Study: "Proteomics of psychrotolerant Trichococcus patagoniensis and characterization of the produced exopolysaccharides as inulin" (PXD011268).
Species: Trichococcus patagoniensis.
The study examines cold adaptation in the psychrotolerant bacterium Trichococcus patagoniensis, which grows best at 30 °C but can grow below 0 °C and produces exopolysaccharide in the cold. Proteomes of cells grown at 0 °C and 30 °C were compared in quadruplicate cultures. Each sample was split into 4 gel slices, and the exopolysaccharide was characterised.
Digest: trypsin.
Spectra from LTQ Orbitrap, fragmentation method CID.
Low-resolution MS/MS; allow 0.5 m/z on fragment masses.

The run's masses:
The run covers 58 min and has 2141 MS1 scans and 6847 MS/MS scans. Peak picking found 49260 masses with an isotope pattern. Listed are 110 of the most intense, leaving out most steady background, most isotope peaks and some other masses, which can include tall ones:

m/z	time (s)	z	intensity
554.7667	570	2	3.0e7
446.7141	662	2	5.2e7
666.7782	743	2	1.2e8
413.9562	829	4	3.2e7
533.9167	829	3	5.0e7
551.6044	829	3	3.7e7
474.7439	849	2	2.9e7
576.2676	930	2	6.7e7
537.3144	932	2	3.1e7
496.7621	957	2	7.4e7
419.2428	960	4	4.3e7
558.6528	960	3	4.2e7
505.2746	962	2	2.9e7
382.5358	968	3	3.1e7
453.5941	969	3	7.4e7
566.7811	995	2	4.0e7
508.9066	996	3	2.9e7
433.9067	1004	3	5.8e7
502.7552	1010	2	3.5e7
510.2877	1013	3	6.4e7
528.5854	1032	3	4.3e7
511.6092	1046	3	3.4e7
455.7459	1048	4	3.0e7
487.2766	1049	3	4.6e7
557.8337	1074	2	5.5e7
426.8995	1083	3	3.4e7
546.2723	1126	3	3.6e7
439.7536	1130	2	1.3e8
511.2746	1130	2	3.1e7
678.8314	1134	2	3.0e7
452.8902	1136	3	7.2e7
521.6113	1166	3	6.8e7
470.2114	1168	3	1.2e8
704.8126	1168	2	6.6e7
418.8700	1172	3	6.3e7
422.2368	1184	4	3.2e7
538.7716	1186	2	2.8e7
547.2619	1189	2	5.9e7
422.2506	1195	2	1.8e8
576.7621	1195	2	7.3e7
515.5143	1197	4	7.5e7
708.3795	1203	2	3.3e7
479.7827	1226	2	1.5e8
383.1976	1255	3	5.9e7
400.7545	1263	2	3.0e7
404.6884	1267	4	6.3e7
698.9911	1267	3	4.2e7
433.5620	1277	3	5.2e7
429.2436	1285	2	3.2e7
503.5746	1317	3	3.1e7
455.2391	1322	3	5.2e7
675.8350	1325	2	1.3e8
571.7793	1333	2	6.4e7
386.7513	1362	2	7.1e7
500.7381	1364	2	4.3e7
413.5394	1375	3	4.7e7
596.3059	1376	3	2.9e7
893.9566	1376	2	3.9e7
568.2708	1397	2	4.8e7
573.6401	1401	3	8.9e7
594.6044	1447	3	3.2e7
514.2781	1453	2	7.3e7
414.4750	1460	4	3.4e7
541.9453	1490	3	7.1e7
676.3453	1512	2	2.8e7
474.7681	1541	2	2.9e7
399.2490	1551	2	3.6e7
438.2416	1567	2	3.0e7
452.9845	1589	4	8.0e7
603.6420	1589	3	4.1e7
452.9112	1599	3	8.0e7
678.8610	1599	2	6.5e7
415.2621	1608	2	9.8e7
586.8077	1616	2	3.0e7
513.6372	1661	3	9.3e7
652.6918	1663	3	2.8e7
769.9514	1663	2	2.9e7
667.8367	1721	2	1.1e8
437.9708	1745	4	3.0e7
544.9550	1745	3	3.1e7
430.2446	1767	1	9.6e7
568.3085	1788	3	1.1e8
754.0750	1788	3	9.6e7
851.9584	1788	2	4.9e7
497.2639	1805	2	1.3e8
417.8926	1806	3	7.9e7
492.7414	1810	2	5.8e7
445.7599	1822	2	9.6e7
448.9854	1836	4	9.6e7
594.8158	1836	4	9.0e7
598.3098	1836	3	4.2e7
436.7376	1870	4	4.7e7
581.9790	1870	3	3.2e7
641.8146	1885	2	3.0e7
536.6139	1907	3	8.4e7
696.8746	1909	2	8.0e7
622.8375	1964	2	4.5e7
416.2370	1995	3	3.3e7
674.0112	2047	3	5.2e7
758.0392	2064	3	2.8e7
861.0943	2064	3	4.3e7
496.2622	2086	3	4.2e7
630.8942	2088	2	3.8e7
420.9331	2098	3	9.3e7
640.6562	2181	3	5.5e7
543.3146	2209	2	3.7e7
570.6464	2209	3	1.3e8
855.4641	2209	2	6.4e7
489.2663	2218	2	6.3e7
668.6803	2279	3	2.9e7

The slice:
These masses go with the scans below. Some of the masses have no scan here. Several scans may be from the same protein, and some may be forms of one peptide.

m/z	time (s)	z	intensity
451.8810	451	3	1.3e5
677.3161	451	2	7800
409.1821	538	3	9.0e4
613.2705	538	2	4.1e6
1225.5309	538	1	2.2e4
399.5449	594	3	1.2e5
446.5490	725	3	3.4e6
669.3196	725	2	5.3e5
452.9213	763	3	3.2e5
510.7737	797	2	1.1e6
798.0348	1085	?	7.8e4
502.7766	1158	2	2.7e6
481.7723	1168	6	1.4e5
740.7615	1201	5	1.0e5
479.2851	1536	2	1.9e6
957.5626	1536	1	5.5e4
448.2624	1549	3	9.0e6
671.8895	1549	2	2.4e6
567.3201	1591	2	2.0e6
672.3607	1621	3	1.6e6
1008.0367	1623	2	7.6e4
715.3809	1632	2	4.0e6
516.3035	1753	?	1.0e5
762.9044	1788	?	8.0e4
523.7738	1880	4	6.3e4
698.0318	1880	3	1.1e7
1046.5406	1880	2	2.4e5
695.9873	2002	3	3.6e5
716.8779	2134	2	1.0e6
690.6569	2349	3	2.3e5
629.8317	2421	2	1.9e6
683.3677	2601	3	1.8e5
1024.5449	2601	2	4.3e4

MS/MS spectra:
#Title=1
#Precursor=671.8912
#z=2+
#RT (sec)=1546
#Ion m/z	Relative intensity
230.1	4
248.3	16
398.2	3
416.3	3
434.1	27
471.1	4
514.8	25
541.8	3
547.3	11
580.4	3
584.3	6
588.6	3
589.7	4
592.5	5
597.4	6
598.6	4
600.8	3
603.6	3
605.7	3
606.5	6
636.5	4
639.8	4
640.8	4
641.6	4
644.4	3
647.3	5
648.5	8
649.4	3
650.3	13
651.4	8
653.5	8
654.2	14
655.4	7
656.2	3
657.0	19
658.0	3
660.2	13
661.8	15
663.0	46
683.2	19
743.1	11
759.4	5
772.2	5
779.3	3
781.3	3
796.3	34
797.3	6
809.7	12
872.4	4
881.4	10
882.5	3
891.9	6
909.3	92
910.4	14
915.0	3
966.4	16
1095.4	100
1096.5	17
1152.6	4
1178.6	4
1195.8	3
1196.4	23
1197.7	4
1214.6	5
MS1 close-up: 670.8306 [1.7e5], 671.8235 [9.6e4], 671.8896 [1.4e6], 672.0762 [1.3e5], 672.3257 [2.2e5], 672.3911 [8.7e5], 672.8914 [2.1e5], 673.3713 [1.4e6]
Identified fragments:
  248.3 y2 +TK
  434.1 y4 +GE
  547.3 y5 +I
  660.2 y6 +L
  759.4 y7 +V
  872.4 y8 +I
  514.8 y9++ +R
  600.8 y11++ +GD
  471.1 b5
  584.3 b6 +I
  683.2 b7 +V
  796.3 b8 +L
  909.3 b9 +I
  966.4 b10 +G
  1095.4 b11 +E
  1196.4 b12 +T
  230.1 y2-H2O
  779.3 b8-NH3
  1178.6 b12-H2O
  881.4 a9
  663.0 precursor-H2O++
  797.3 b8 isotope
  910.4 b9 isotope
  1096.5 b11 isotope
Likeliest peptide: AAGDRIVLIGETK
Confidence: 99%

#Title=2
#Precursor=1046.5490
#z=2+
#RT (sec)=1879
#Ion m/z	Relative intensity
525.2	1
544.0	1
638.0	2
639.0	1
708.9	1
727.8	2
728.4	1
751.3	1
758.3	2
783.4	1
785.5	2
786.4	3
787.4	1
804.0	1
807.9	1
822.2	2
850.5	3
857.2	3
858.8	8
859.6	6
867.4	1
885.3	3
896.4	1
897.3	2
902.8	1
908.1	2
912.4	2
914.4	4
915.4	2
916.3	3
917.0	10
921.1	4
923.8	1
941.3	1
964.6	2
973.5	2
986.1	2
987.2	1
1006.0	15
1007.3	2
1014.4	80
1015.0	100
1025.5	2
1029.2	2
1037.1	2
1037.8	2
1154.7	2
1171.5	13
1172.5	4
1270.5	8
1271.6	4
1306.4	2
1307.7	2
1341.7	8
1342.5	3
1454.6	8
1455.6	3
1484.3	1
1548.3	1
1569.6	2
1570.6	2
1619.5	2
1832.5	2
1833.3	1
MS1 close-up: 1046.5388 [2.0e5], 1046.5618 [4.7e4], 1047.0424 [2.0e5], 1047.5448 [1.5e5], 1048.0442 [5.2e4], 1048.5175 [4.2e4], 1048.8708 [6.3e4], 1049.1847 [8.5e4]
Identified fragments:
  786.4 y7
  914.4 y8 +Q
  1171.5 y10 +EK
  1270.5 y11 +V
  1341.7 y12 +A
  1454.6 y13 +L
  727.8 y13++
  858.8 y15++ +FD
  916.3 y16++ +D
  638.0 b5
  921.1 b8 +LAV
  1306.4 b11 +EKQ
  897.3 y8-NH3
  1025.5 y9-NH3
  639.0 b5 isotope
  787.4 y7 isotope
  915.4 y8 isotope
  1172.5 y10 isotope
  1271.6 y11 isotope
  1342.5 y12 isotope
  1455.6 y13 isotope
Likeliest peptide: LM[+15.9949]DFDLAVEKQNQANVLK
Confidence: 99%

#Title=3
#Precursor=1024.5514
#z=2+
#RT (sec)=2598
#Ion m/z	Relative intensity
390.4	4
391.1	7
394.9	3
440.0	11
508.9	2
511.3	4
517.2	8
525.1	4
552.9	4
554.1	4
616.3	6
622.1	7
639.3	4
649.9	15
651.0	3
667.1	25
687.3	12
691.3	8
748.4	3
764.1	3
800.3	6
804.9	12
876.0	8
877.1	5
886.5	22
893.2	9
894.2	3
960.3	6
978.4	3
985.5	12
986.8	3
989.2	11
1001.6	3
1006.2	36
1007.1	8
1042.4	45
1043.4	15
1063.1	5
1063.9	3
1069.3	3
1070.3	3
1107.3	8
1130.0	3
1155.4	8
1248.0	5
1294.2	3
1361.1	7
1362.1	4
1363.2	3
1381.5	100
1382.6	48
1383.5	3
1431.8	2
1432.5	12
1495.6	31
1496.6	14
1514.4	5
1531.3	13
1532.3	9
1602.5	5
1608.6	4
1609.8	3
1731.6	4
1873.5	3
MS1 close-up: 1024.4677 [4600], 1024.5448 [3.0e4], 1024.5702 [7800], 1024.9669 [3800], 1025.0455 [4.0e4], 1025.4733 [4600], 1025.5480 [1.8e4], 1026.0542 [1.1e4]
Identified fragments:
  517.2 y5
  616.3 y6 +V
  687.3 y7 +A
  800.3 y8 +I
  985.5 y10 +GQ
  1042.4 y11 +G
  1155.4 y12 +I
  1381.5 y14 +PE
  691.3 y14++
  1495.6 y15 +N
  748.4 y15++
  1608.6 y16 +L
  804.9 y16++
  886.5 y17++ +Y
  440.0 b3 +YLY
  667.1 b5 +LN
  764.1 b6 +P
  893.2 b7 +E
  1006.2 b8 +I
  1432.5 b13
  1531.3 b14 +V
  1602.5 b15 +A
  1731.6 b16 +E
  649.9 b5-NH3
  876.0 b7-NH3
  989.2 b8-NH3
  525.1 a4
  639.3 a5
  978.4 a8
  651.0 b5-NH3 isotope
  877.1 b7-NH3 isotope
  894.2 b7 isotope
  1007.1 b8 isotope
  1043.4 y11 isotope
  1382.6 y14 isotope
  1496.6 y15 isotope
  1532.3 b14 isotope
Likeliest peptide: YLYLNPEIGGQIAVAEAAR
Confidence: 99%

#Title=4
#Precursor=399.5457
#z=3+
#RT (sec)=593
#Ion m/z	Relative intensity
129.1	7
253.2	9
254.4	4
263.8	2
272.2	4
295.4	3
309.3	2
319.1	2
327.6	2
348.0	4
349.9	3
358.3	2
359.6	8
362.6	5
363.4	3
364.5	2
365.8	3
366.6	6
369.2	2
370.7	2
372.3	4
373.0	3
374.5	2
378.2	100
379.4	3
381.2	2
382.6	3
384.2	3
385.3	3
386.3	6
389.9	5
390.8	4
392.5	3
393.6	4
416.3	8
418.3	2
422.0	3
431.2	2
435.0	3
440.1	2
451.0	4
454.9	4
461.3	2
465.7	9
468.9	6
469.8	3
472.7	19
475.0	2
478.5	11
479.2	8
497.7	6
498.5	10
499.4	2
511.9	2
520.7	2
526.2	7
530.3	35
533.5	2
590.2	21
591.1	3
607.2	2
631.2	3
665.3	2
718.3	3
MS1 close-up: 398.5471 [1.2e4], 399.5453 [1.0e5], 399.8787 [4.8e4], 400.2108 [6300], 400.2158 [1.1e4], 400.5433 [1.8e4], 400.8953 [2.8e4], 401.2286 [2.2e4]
Identified fragments:
  272.2 y2 +PR
  386.3 y3 +N
  590.2 y5 +GM[+15.9949]
  718.3 y6 +K
  359.6 y6++
  416.3 y7++ +I
  472.7 y8++ +L
  530.3 y9++ +D
  253.2 b2 +HD
  591.1 y5 isotope
Likeliest peptide: HDLIKGM[+15.9949]NPR
Confidence: 99%

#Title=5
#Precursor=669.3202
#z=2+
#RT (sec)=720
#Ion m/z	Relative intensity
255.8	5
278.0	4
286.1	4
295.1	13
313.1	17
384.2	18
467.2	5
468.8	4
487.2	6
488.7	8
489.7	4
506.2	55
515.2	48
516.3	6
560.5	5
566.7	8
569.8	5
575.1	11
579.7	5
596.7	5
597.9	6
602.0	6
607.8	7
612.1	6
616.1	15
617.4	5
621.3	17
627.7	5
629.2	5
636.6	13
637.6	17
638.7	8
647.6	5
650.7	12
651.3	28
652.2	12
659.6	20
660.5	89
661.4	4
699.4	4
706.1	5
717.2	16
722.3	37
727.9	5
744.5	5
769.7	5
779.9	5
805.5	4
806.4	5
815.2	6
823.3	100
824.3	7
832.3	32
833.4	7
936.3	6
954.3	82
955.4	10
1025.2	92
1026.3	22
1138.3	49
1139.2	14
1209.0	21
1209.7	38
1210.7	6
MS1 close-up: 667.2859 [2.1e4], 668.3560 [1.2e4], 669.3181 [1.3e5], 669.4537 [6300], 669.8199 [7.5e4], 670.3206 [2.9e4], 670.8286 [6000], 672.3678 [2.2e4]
Identified fragments:
  506.2 y4
  621.3 y5 +D
  722.3 y6 +T
  823.3 y7 +T
  954.3 y8 +M
  1025.2 y9 +A
  1138.3 y10 +I
  569.8 y10++
  1209.7 y11 +A
  313.1 b3 +KAI
  384.2 b4 +A
  515.2 b5 +M
  616.1 b6 +T
  717.2 b7 +T
  832.3 b8 +D
  936.3 y8-H2O
  295.1 b3-H2O
  699.4 b7-H2O
  815.2 b8-NH3
  487.2 a5
  660.5 precursor-H2O++
  516.3 b5 isotope
  824.3 y7 isotope
  833.4 b8 isotope
  955.4 y8 isotope
  1026.3 y9 isotope
  1139.2 y10 isotope
  1210.7 y11 isotope
Likeliest peptide: KAIAMTTDC[+57.0215]NGR
Confidence: 99%

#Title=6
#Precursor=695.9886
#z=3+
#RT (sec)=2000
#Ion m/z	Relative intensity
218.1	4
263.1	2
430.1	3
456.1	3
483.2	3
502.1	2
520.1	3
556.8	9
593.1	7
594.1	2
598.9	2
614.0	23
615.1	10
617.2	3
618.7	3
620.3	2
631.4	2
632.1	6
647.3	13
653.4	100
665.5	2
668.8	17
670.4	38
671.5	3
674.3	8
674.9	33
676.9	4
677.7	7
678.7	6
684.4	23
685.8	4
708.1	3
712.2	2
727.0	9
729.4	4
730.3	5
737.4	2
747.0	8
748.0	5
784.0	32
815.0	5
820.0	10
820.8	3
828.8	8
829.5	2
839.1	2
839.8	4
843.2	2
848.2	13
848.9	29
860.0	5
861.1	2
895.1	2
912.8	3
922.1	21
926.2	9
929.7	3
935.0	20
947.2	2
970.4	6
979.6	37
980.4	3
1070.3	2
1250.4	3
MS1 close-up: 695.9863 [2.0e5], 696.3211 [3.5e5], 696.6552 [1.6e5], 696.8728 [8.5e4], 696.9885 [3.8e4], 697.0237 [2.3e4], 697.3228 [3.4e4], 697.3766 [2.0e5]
Identified fragments:
  218.1 y2 +AK
  556.8 y9++
  614.0 y10++ +N
  670.4 y11++ +L
  727.0 y12++ +I
  784.0 y13++ +N
  848.9 y14++ +E
  922.1 y15++ +M[+15.9949]
  979.6 y16++ +D
  653.4 y16+++
  520.1 b5
  828.8 b14++
  935.0 b16++ +PD
  502.1 b5-H2O
  729.4 b7-H2O
  730.3 b7-NH3
  820.0 b14-H2O++
  926.2 b16-H2O++
Likeliest peptide: GADM[+15.9949]ENILNFEKDYPDAK
Confidence: 99%

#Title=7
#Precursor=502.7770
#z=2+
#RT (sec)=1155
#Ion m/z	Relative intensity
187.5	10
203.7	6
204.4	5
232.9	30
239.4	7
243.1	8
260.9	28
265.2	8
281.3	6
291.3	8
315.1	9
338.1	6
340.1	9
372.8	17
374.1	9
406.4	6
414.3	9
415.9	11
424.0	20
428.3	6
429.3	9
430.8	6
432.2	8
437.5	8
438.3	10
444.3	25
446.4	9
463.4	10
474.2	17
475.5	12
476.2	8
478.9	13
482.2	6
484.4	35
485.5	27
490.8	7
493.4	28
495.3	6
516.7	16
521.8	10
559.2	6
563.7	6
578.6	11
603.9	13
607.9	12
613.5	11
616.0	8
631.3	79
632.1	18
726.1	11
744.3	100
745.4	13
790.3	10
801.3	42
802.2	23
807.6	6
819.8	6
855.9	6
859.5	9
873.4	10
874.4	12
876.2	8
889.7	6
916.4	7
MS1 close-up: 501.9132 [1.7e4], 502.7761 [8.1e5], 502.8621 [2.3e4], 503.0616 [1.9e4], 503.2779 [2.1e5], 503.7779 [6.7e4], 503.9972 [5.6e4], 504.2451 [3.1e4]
Identified fragments:
  631.3 y6
  744.3 y7 +L
  372.8 y7++
  873.4 y8 +E
  260.9 b2 +ME
  559.2 b5 +LGK
  801.3 b7 +IE
  315.1 y3-H2O
  243.1 b2-H2O
  232.9 a2
  632.1 y6 isotope
  745.4 y7 isotope
  802.2 b7 isotope
Likeliest peptide: MELGKIEGK
Confidence: 99%

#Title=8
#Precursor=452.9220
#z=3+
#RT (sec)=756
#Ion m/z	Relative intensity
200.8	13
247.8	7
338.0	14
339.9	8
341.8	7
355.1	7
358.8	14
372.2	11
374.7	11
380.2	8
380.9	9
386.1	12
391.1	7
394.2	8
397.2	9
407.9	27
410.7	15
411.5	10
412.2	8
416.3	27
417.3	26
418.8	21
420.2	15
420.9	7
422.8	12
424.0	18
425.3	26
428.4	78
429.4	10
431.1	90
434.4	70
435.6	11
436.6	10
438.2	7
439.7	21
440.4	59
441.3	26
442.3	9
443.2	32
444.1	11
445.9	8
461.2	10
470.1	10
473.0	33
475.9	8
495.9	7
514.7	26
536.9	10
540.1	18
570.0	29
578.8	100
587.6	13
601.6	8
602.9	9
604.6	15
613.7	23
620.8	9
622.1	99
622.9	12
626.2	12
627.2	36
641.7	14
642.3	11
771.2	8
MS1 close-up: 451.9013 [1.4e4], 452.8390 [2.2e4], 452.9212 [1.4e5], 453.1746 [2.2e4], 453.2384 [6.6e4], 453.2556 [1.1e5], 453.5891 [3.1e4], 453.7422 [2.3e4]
Identified fragments:
  514.7 y9++
  578.8 y10++ +Q
  622.1 y11++ +S
  642.3 b6
  443.2 b8++ +EL
Likeliest peptide: ISQAKNELQTPK
Confidence: 90%

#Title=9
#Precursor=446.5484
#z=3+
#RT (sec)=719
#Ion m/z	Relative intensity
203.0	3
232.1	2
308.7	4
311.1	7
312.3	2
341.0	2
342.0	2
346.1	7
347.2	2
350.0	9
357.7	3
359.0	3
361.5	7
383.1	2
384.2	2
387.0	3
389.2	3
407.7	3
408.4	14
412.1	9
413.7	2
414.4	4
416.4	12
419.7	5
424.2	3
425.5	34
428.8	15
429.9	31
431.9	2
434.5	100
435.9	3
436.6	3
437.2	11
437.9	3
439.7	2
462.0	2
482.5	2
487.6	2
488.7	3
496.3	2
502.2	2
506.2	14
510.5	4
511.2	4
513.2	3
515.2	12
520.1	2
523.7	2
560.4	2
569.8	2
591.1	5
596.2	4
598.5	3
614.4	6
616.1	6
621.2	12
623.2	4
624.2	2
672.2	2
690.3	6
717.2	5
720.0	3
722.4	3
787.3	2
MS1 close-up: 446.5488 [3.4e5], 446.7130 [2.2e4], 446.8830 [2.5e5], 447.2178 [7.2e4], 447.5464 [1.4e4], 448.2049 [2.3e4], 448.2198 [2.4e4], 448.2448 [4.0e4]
The same neutral mass as scan 5, in a different charge state and at about the same time. The peaks in common include that scan's b4, b5, y4, y5 and y10++.
Identified fragments:
  232.1 y2 +GR
  346.1 y3 +N
  506.2 y4 +C[+57.0215]
  621.2 y5 +D
  412.1 y7++ +TT
  513.2 y9++ +AM
  569.8 y10++ +I
  384.2 b4
  515.2 b5 +M
  308.7 b6++ +T
  416.4 b8++ +TD
  350.0 b7-H2O++
Likeliest peptide: KAIAMTTDC[+57.0215]NGR
Confidence: 99%

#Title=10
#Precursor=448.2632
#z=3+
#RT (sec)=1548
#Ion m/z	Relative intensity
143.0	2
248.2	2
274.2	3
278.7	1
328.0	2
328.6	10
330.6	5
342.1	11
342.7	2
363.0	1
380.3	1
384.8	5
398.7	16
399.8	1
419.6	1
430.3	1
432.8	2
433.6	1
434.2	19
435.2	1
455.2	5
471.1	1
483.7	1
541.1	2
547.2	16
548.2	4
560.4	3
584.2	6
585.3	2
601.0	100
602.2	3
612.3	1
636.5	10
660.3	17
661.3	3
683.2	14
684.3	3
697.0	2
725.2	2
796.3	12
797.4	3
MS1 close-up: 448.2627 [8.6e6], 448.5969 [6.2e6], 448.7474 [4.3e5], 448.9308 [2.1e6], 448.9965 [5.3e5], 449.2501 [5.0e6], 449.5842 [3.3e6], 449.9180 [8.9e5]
The same neutral mass as scan 1, in a different charge state and at about the same time. The peaks in common include scan 1's b6, b7, b8, y4, y5, y6 and y11++.
Identified fragments:
  434.2 y4
  547.2 y5 +I
  274.2 y5++
  660.3 y6 +L
  330.6 y6++
  601.0 y11++
  636.5 y12++ +A
  584.2 b6
  683.2 b7 +V
  342.1 b7++
  796.3 b8 +L
  398.7 b8++
  455.2 b9++ +I
  435.2 y4 isotope
  585.3 b6 isotope
  661.3 y6 isotope
  684.3 b7 isotope
  797.4 b8 isotope
Likeliest peptide: AAGDRIVLIGETK
Confidence: 99%

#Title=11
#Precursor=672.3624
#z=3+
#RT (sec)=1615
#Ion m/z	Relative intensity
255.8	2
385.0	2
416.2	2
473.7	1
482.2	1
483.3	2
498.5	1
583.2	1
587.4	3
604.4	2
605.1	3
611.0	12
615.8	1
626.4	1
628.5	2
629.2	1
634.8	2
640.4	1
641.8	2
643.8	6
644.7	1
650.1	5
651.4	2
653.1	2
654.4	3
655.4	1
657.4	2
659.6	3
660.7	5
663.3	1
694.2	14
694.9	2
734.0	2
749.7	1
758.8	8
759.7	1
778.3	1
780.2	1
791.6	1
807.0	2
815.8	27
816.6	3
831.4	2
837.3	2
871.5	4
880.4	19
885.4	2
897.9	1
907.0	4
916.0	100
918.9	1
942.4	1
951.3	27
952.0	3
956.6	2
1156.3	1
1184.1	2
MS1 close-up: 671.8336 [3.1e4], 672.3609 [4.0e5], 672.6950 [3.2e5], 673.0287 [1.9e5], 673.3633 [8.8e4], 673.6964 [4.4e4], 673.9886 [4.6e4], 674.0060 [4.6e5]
Identified fragments:
  604.4 y5
  416.2 y7++ +VK
  643.8 y11++
  694.2 y12++ +T
  758.8 y13++ +E
  815.8 y14++ +N
  880.4 y15++ +E
  916.0 y16++ +A
  611.0 y16+++
  951.3 y17++ +A
  956.6 b9
  871.5 y15-H2O++
  907.0 y16-H2O++
Likeliest peptide: IAAENETINLDVKEVQTK
Confidence: 99%

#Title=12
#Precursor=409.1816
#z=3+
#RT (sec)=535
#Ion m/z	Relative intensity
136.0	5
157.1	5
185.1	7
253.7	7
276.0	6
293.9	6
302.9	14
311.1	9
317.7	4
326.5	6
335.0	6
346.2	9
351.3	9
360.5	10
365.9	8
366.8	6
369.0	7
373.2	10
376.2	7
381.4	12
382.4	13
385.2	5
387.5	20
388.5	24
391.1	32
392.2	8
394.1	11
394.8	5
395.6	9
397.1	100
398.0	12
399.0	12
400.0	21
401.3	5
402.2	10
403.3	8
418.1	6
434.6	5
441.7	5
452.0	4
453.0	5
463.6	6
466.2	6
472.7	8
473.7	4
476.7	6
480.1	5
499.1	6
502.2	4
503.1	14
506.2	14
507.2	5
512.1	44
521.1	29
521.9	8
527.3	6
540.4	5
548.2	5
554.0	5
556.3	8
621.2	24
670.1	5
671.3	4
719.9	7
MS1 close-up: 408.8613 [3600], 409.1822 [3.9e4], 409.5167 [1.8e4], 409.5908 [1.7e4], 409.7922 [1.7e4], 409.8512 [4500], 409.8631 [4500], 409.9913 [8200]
Relative to scan 9, the neutral mass is about 112.10 Da lighter. Recurring here: that scan's y3, y4 and y5. Shifted by that mass, divided by the ion's charge: that scan's b8++ to 360.5 (b7++ here).
Identified fragments:
  346.2 y3 +NGR
  506.2 y4 +C[+57.0215]
  621.2 y5 +D
  311.1 y5++
  521.1 y9++
  185.1 b2 +AI
  360.5 b7++
  385.2 b4-H2O
  507.2 y4 isotope
Likeliest peptide: AIAM[+15.9949]TTDC[+57.0215]NGR
Confidence: 98%

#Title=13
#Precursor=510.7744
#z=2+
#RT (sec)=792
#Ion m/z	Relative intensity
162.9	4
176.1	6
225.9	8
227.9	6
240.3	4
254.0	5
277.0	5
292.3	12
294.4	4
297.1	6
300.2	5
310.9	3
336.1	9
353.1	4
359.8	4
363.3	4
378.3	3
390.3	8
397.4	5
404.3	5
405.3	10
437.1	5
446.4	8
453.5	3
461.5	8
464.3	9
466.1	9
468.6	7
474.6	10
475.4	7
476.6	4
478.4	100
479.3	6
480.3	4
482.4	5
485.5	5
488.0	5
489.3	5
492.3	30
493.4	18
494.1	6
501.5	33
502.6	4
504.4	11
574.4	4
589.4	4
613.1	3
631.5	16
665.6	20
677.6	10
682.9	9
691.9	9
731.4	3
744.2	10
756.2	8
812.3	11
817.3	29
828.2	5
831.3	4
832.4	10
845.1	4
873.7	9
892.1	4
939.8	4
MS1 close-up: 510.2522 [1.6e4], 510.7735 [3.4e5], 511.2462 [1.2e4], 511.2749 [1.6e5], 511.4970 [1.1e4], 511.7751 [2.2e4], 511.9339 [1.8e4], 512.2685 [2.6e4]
Compared with scan 7, the neutral mass is about 15.99 Da heavier. Recurring here: that scan's y6 and y8. Moved by the same mass: that scan's b7 to 817.3.
Identified fragments:
  446.4 y4
  574.4 y5 +K
  631.5 y6 +G
  873.7 y8 +EL
  390.3 b3 +M[+15.9949]EL
  817.3 b7
  501.5 precursor-H2O++
Likeliest peptide: M[+15.9949]ELGKIEGK
Confidence: 99%

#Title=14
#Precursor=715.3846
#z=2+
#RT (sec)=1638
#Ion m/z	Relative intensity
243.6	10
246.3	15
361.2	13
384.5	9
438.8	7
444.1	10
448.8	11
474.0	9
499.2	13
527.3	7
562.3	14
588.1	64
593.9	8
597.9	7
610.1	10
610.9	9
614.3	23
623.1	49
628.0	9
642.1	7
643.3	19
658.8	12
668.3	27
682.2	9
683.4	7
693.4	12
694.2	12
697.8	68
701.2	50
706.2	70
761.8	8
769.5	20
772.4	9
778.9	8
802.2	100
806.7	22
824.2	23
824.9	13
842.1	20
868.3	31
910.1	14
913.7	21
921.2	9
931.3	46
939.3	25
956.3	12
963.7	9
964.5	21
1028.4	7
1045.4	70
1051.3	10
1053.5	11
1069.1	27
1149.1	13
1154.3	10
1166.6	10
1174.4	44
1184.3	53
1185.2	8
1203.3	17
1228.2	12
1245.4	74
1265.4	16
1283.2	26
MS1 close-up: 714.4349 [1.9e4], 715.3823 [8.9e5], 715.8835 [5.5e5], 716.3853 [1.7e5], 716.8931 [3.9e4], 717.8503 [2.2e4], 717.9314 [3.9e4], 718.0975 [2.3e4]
Compared with scan 11, the neutral mass is about 585.31 Da lighter. Recurring here: that scan's b9. Moved by the same mass, divided by the ion's charge: that scan's y16++ to 623.1 (y11++ here), y17++ to 658.8 (y12++ here).
Identified fragments:
  474.0 y4
  588.1 y5 +N
  701.2 y6 +I
  802.2 y7 +T
  931.3 y8 +E
  1045.4 y9 +N
  1174.4 y10 +E
  1245.4 y11 +A
  623.1 y11++
  658.8 y12++ +A
  628.0 b6
  842.1 b8 +TI
  956.3 b9 +N
  1184.3 b11 +LD
  1028.4 y9-NH3
  610.1 b6-H2O
  824.2 b8-H2O
  939.3 b9-NH3
  1051.3 b10-H2O
  1265.4 b12-H2O
  706.2 precursor-H2O++
  1185.2 b11 isotope
Likeliest peptide: IAAENETINLDVK
Confidence: 99%

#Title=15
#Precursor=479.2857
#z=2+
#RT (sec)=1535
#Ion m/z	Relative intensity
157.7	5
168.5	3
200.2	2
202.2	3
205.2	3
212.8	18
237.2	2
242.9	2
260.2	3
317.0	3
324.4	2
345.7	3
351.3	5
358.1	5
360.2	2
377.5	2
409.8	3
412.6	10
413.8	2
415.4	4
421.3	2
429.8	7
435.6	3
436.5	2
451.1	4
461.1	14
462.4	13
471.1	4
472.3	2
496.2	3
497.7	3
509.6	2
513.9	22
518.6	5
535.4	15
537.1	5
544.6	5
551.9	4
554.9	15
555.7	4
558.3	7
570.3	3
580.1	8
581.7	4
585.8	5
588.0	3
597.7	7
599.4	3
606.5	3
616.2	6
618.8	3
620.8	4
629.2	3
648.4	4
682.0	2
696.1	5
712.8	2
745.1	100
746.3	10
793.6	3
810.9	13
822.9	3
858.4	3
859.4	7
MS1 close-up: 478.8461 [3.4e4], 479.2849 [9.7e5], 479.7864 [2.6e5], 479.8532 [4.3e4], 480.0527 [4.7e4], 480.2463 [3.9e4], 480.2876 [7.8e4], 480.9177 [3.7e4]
Identified fragments:
  260.2 y2 +LK
  616.2 y5 +ENL
  745.1 y6 +E
  858.4 y7 +I
  212.8 b2 +VI
  471.1 b4 +EE
Likeliest peptide: VIEENLLK
Confidence: 99%

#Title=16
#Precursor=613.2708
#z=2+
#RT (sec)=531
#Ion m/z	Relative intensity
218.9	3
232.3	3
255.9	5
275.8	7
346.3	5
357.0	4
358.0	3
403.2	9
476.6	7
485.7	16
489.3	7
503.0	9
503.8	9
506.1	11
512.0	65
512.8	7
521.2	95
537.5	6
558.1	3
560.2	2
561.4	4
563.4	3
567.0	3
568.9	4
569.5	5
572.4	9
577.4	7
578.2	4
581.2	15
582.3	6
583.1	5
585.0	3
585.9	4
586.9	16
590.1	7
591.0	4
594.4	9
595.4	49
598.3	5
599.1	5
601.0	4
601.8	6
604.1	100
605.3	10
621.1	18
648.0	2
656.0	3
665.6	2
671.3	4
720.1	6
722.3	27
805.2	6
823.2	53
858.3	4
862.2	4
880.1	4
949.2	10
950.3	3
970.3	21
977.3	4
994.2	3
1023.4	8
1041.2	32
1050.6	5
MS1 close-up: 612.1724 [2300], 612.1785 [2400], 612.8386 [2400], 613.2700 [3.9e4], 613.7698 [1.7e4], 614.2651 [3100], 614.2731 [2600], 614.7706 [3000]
The same neutral mass as scan 12, in a different charge state and at about the same time. The peaks in common include that scan's y4, y5 and y9++.
Identified fragments:
  506.1 y4
  621.1 y5 +D
  722.3 y6 +T
  823.2 y7 +T
  970.3 y8 +M[+15.9949]
  485.7 y8++
  1041.2 y9 +A
  521.2 y9++
  403.2 b4
  805.2 y7-H2O
  862.2 b8-H2O
  977.3 b9-NH3
  1023.4 a10 or y9-H2O
  604.1 precursor-H2O++
Likeliest peptide: AIAM[+15.9949]TTDC[+57.0215]NGR
Confidence: 99%

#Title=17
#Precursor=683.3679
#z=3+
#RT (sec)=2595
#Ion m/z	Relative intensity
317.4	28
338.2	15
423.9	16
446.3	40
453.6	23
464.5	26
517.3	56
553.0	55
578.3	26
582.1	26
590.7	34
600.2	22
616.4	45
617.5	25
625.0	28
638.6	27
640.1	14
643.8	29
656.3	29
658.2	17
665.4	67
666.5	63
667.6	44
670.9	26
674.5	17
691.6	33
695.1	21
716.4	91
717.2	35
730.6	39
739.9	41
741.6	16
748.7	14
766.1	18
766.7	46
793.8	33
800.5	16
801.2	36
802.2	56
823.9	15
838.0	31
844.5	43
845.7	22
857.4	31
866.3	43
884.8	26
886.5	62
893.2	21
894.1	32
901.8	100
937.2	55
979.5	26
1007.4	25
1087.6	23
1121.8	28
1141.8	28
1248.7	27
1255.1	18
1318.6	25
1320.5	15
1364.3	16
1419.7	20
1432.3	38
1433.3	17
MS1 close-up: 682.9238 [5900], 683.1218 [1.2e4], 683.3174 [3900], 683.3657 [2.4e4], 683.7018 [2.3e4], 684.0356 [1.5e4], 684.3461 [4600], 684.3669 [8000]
The same neutral mass as scan 3, in a different charge state and at about the same time. Shared peaks include scan 3's y5, y6, y8, y14++, y15++ and y17++.
Identified fragments:
  446.3 y4
  517.3 y5 +A
  616.4 y6 +V
  800.5 y8 +IA
  578.3 y12++
  691.6 y14++ +PE
  748.7 y15++ +N
  886.5 y17++ +YL
  1248.7 b11
  625.0 b11++
  766.7 b14++ +IAV
  802.2 b15++ +A
  866.3 b16++ +E
  901.8 b17++ +A
  893.2 b17-H2O++ or b7
Likeliest peptide: YLYLNPEIGGQIAVAEAAR
Confidence: 99%

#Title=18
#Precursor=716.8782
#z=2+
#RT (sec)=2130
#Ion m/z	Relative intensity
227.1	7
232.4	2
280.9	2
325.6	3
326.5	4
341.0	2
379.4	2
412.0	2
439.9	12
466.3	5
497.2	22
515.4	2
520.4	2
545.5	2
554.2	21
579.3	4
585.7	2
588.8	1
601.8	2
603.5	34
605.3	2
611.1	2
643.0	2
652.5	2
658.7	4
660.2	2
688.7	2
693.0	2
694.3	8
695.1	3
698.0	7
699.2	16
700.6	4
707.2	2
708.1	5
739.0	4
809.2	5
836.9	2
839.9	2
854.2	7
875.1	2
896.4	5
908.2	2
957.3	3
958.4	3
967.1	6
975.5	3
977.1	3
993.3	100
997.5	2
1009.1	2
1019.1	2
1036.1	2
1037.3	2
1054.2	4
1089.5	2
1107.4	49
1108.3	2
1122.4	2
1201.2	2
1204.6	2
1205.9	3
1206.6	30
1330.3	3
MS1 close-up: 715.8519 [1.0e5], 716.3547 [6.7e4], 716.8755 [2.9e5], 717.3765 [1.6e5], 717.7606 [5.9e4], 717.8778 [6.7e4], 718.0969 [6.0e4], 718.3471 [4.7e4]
Identified fragments:
  466.3 y4
  579.3 y5 +L
  694.3 y6 +D
  809.2 y7 +D
  896.4 y8 +S
  993.3 y9 +P
  497.2 y9++
  1107.4 y10 +N
  554.2 y10++
  1206.6 y11 +V
  603.5 y11++
  227.1 b2 +LI
  854.2 b8
  439.9 b4 or y8-H2O++
  695.1 y6 isotope
  1108.3 y10 isotope
Likeliest peptide: LIVNPSDDLSFGR
Confidence: 99%

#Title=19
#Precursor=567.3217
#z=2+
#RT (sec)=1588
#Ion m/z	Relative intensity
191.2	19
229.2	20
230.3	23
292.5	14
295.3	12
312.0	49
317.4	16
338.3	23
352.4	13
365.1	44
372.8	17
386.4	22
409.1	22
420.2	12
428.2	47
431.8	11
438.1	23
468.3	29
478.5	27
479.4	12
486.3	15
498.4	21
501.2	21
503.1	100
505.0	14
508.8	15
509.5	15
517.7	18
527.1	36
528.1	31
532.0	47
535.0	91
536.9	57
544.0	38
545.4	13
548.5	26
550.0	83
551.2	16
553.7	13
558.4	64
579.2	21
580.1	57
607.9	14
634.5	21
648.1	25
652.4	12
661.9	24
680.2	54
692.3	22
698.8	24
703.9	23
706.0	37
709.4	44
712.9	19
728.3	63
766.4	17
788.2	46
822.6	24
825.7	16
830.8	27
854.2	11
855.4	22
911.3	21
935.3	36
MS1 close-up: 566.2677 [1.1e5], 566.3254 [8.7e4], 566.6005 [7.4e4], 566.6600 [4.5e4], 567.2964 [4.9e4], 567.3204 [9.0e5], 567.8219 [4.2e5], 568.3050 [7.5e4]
Identified fragments:
  580.1 y4
  709.4 y5 +E
  935.3 y7 +LL
  468.3 y7++
  517.7 y8++ +V
  312.0 b3 +VVL
  558.4 precursor-H2O++
Likeliest peptide: VVLLEQNYR
Confidence: 90%

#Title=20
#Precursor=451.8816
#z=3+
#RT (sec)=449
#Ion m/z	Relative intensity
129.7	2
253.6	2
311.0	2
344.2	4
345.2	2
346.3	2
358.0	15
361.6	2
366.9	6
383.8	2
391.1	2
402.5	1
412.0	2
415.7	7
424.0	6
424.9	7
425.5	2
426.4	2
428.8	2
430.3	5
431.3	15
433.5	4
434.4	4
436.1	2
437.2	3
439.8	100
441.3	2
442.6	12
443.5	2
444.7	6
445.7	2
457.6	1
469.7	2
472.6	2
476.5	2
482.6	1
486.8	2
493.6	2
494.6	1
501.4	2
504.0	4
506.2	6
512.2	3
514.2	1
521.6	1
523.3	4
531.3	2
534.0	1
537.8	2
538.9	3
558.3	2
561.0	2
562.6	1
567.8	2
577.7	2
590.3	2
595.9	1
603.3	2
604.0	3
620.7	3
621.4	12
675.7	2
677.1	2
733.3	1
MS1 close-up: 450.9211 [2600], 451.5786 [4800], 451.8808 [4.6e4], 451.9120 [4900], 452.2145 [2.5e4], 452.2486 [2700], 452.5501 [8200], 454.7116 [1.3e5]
Relative to scan 5, this peptide measures about 16.00 Da heavier. Shared peaks include that scan's y4 and y5. Moved by the same mass: that scan's b5 to 531.3.
Identified fragments:
  346.3 y3 +NGR
  506.2 y4 +C[+57.0215]
  621.4 y5 +D
  361.6 y6++ +T
  531.3 b5
  424.9 b8++ +TTD
  590.3 b11++ +C[+57.0215]NG
Likeliest peptide: KAIAM[+15.9949]TTDC[+57.0215]NGR
Confidence: 99%

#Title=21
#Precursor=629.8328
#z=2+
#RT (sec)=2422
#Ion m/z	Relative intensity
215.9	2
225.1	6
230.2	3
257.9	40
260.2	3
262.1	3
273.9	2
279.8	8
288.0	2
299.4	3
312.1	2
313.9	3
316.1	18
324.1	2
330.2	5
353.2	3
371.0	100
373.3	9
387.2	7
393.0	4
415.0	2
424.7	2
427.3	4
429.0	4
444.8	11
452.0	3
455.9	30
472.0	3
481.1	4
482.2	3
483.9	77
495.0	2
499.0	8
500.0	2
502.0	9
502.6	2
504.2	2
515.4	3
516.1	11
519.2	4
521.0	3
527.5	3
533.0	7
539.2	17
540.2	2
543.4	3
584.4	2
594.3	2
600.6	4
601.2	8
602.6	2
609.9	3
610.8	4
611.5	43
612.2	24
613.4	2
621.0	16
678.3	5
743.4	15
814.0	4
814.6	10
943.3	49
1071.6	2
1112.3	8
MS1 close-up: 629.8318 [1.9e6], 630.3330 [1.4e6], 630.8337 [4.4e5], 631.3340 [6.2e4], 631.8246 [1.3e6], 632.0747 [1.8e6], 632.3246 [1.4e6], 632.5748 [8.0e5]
Identified fragments:
  260.2 y2 +LK
  373.3 y3 +L
  743.4 y6 +IPC[+57.0215]
  814.6 y7 +A
  943.3 y8 +E
  316.1 b2 +WE
  444.8 b3 +E
  516.1 b4 +A
  1112.3 b9
  499.0 b4-NH3
  288.0 a2
  612.2 y5-H2O or b5-NH3
  621.0 precursor-H2O++
  500.0 b4-NH3 isotope
Likeliest peptide: WEEAIPC[+57.0215]LLK
Confidence: 99%

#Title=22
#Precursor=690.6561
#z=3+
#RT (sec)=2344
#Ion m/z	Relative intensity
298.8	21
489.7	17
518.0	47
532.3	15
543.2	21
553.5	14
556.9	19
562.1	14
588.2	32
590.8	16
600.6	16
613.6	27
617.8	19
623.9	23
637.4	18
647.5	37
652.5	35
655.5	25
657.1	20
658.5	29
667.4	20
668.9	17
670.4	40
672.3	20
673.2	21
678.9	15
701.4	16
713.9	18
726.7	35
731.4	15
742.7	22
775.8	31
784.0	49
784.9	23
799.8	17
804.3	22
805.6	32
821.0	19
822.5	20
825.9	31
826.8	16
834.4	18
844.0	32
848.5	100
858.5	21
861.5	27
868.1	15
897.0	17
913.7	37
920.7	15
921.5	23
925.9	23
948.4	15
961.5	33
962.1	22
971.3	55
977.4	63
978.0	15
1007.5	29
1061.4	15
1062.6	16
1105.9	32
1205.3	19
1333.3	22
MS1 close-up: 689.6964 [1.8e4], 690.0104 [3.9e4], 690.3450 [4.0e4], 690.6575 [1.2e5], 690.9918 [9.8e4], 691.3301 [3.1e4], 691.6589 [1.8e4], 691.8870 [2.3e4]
Relative to scan 6, the neutral mass is about 16.00 Da lighter. The peaks in common include that scan's y9++, y10++, y11++, y12++, y13++ and y14++. Shifted by that mass, divided by the ion's charge: scan 6's b14++ to 821.0, y15++ to 913.7, y16++ to 971.3.
Identified fragments:
  556.9 y9++
  613.6 y10++ +N
  670.4 y11++ +L
  726.7 y12++ +I
  784.0 y13++ +N
  848.5 y14++ +E
  913.7 y15++ +M
  971.3 y16++ +D
  731.4 b7
  553.5 b10++ +LNF
  617.8 b11++ +E
  821.0 b14++ +KDY
  948.4 y8-NH3
Likeliest peptide: GADMENILNFEKDYPDAK
Confidence: 99%

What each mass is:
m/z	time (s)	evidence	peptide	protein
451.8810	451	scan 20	KAIAM[+15.9949]TTDC[+57.0215]NGR	purL
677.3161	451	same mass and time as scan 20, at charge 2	KAIAM[+15.9949]TTDC[+57.0215]NGR	purL
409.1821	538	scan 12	AIAM[+15.9949]TTDC[+57.0215]NGR	purL
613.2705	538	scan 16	AIAM[+15.9949]TTDC[+57.0215]NGR	purL
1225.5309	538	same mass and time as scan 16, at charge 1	AIAM[+15.9949]TTDC[+57.0215]NGR	purL
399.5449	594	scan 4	HDLIKGM[+15.9949]NPR	ATP-dependent DNA helicase (A0A2T5IMH2)
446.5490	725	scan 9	KAIAMTTDC[+57.0215]NGR	purL
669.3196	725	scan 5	KAIAMTTDC[+57.0215]NGR	purL
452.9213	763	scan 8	ISQAKNELQTPK	ATP-dependent DNA helicase (A0A2T5IMH2)
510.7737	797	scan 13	M[+15.9949]ELGKIEGK	purL
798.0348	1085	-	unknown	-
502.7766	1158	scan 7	MELGKIEGK	purL
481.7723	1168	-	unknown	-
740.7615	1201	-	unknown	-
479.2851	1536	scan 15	VIEENLLK	ATP-dependent DNA helicase (A0A2T5IMH2)
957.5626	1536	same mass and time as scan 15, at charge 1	VIEENLLK	ATP-dependent DNA helicase (A0A2T5IMH2)
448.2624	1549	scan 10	AAGDRIVLIGETK	purL
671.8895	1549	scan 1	AAGDRIVLIGETK	purL
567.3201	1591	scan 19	VVLLEQNYR	ATP-dependent DNA helicase (A0A2T5IMH2)
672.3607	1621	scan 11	IAAENETINLDVKEVQTK	purL
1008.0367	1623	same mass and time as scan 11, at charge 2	IAAENETINLDVKEVQTK	purL
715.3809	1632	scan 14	IAAENETINLDVK	purL
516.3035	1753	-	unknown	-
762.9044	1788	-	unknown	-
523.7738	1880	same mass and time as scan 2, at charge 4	LM[+15.9949]DFDLAVEKQNQANVLK	purL
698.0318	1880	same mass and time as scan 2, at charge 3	LM[+15.9949]DFDLAVEKQNQANVLK	purL
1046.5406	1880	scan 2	LM[+15.9949]DFDLAVEKQNQANVLK	purL
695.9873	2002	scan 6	GADM[+15.9949]ENILNFEKDYPDAK	ATP-dependent DNA helicase (A0A2T5IMH2)
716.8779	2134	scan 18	LIVNPSDDLSFGR	ATP-dependent DNA helicase (A0A2T5IMH2)
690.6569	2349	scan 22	GADMENILNFEKDYPDAK	ATP-dependent DNA helicase (A0A2T5IMH2)
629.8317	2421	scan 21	WEEAIPC[+57.0215]LLK	purL
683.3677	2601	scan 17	YLYLNPEIGGQIAVAEAAR	purL
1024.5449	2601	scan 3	YLYLNPEIGGQIAVAEAAR	purL

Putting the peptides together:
- Scans 1, 2, 3, 5, 7, 9, 10, 11, 12, 13, 14, 16, 17, 20 and 21: 9 peptides of Phosphoribosylformylglycinamidine synthase subunit PurL (purL, A0A2T5IIH5). These scans cover residues 458-488, 577-589, 600-626 and 712-739 of its 742 residues.
- Scans 4, 6, 8, 15, 18, 19 and 22: 6 peptides of ATP-dependent DNA helicase (C8U37_10698, A0A2T5IMH2). These scans cover residues 5-14, 147-158, 260-286, 365-372 and 400-412 of its 757 residues.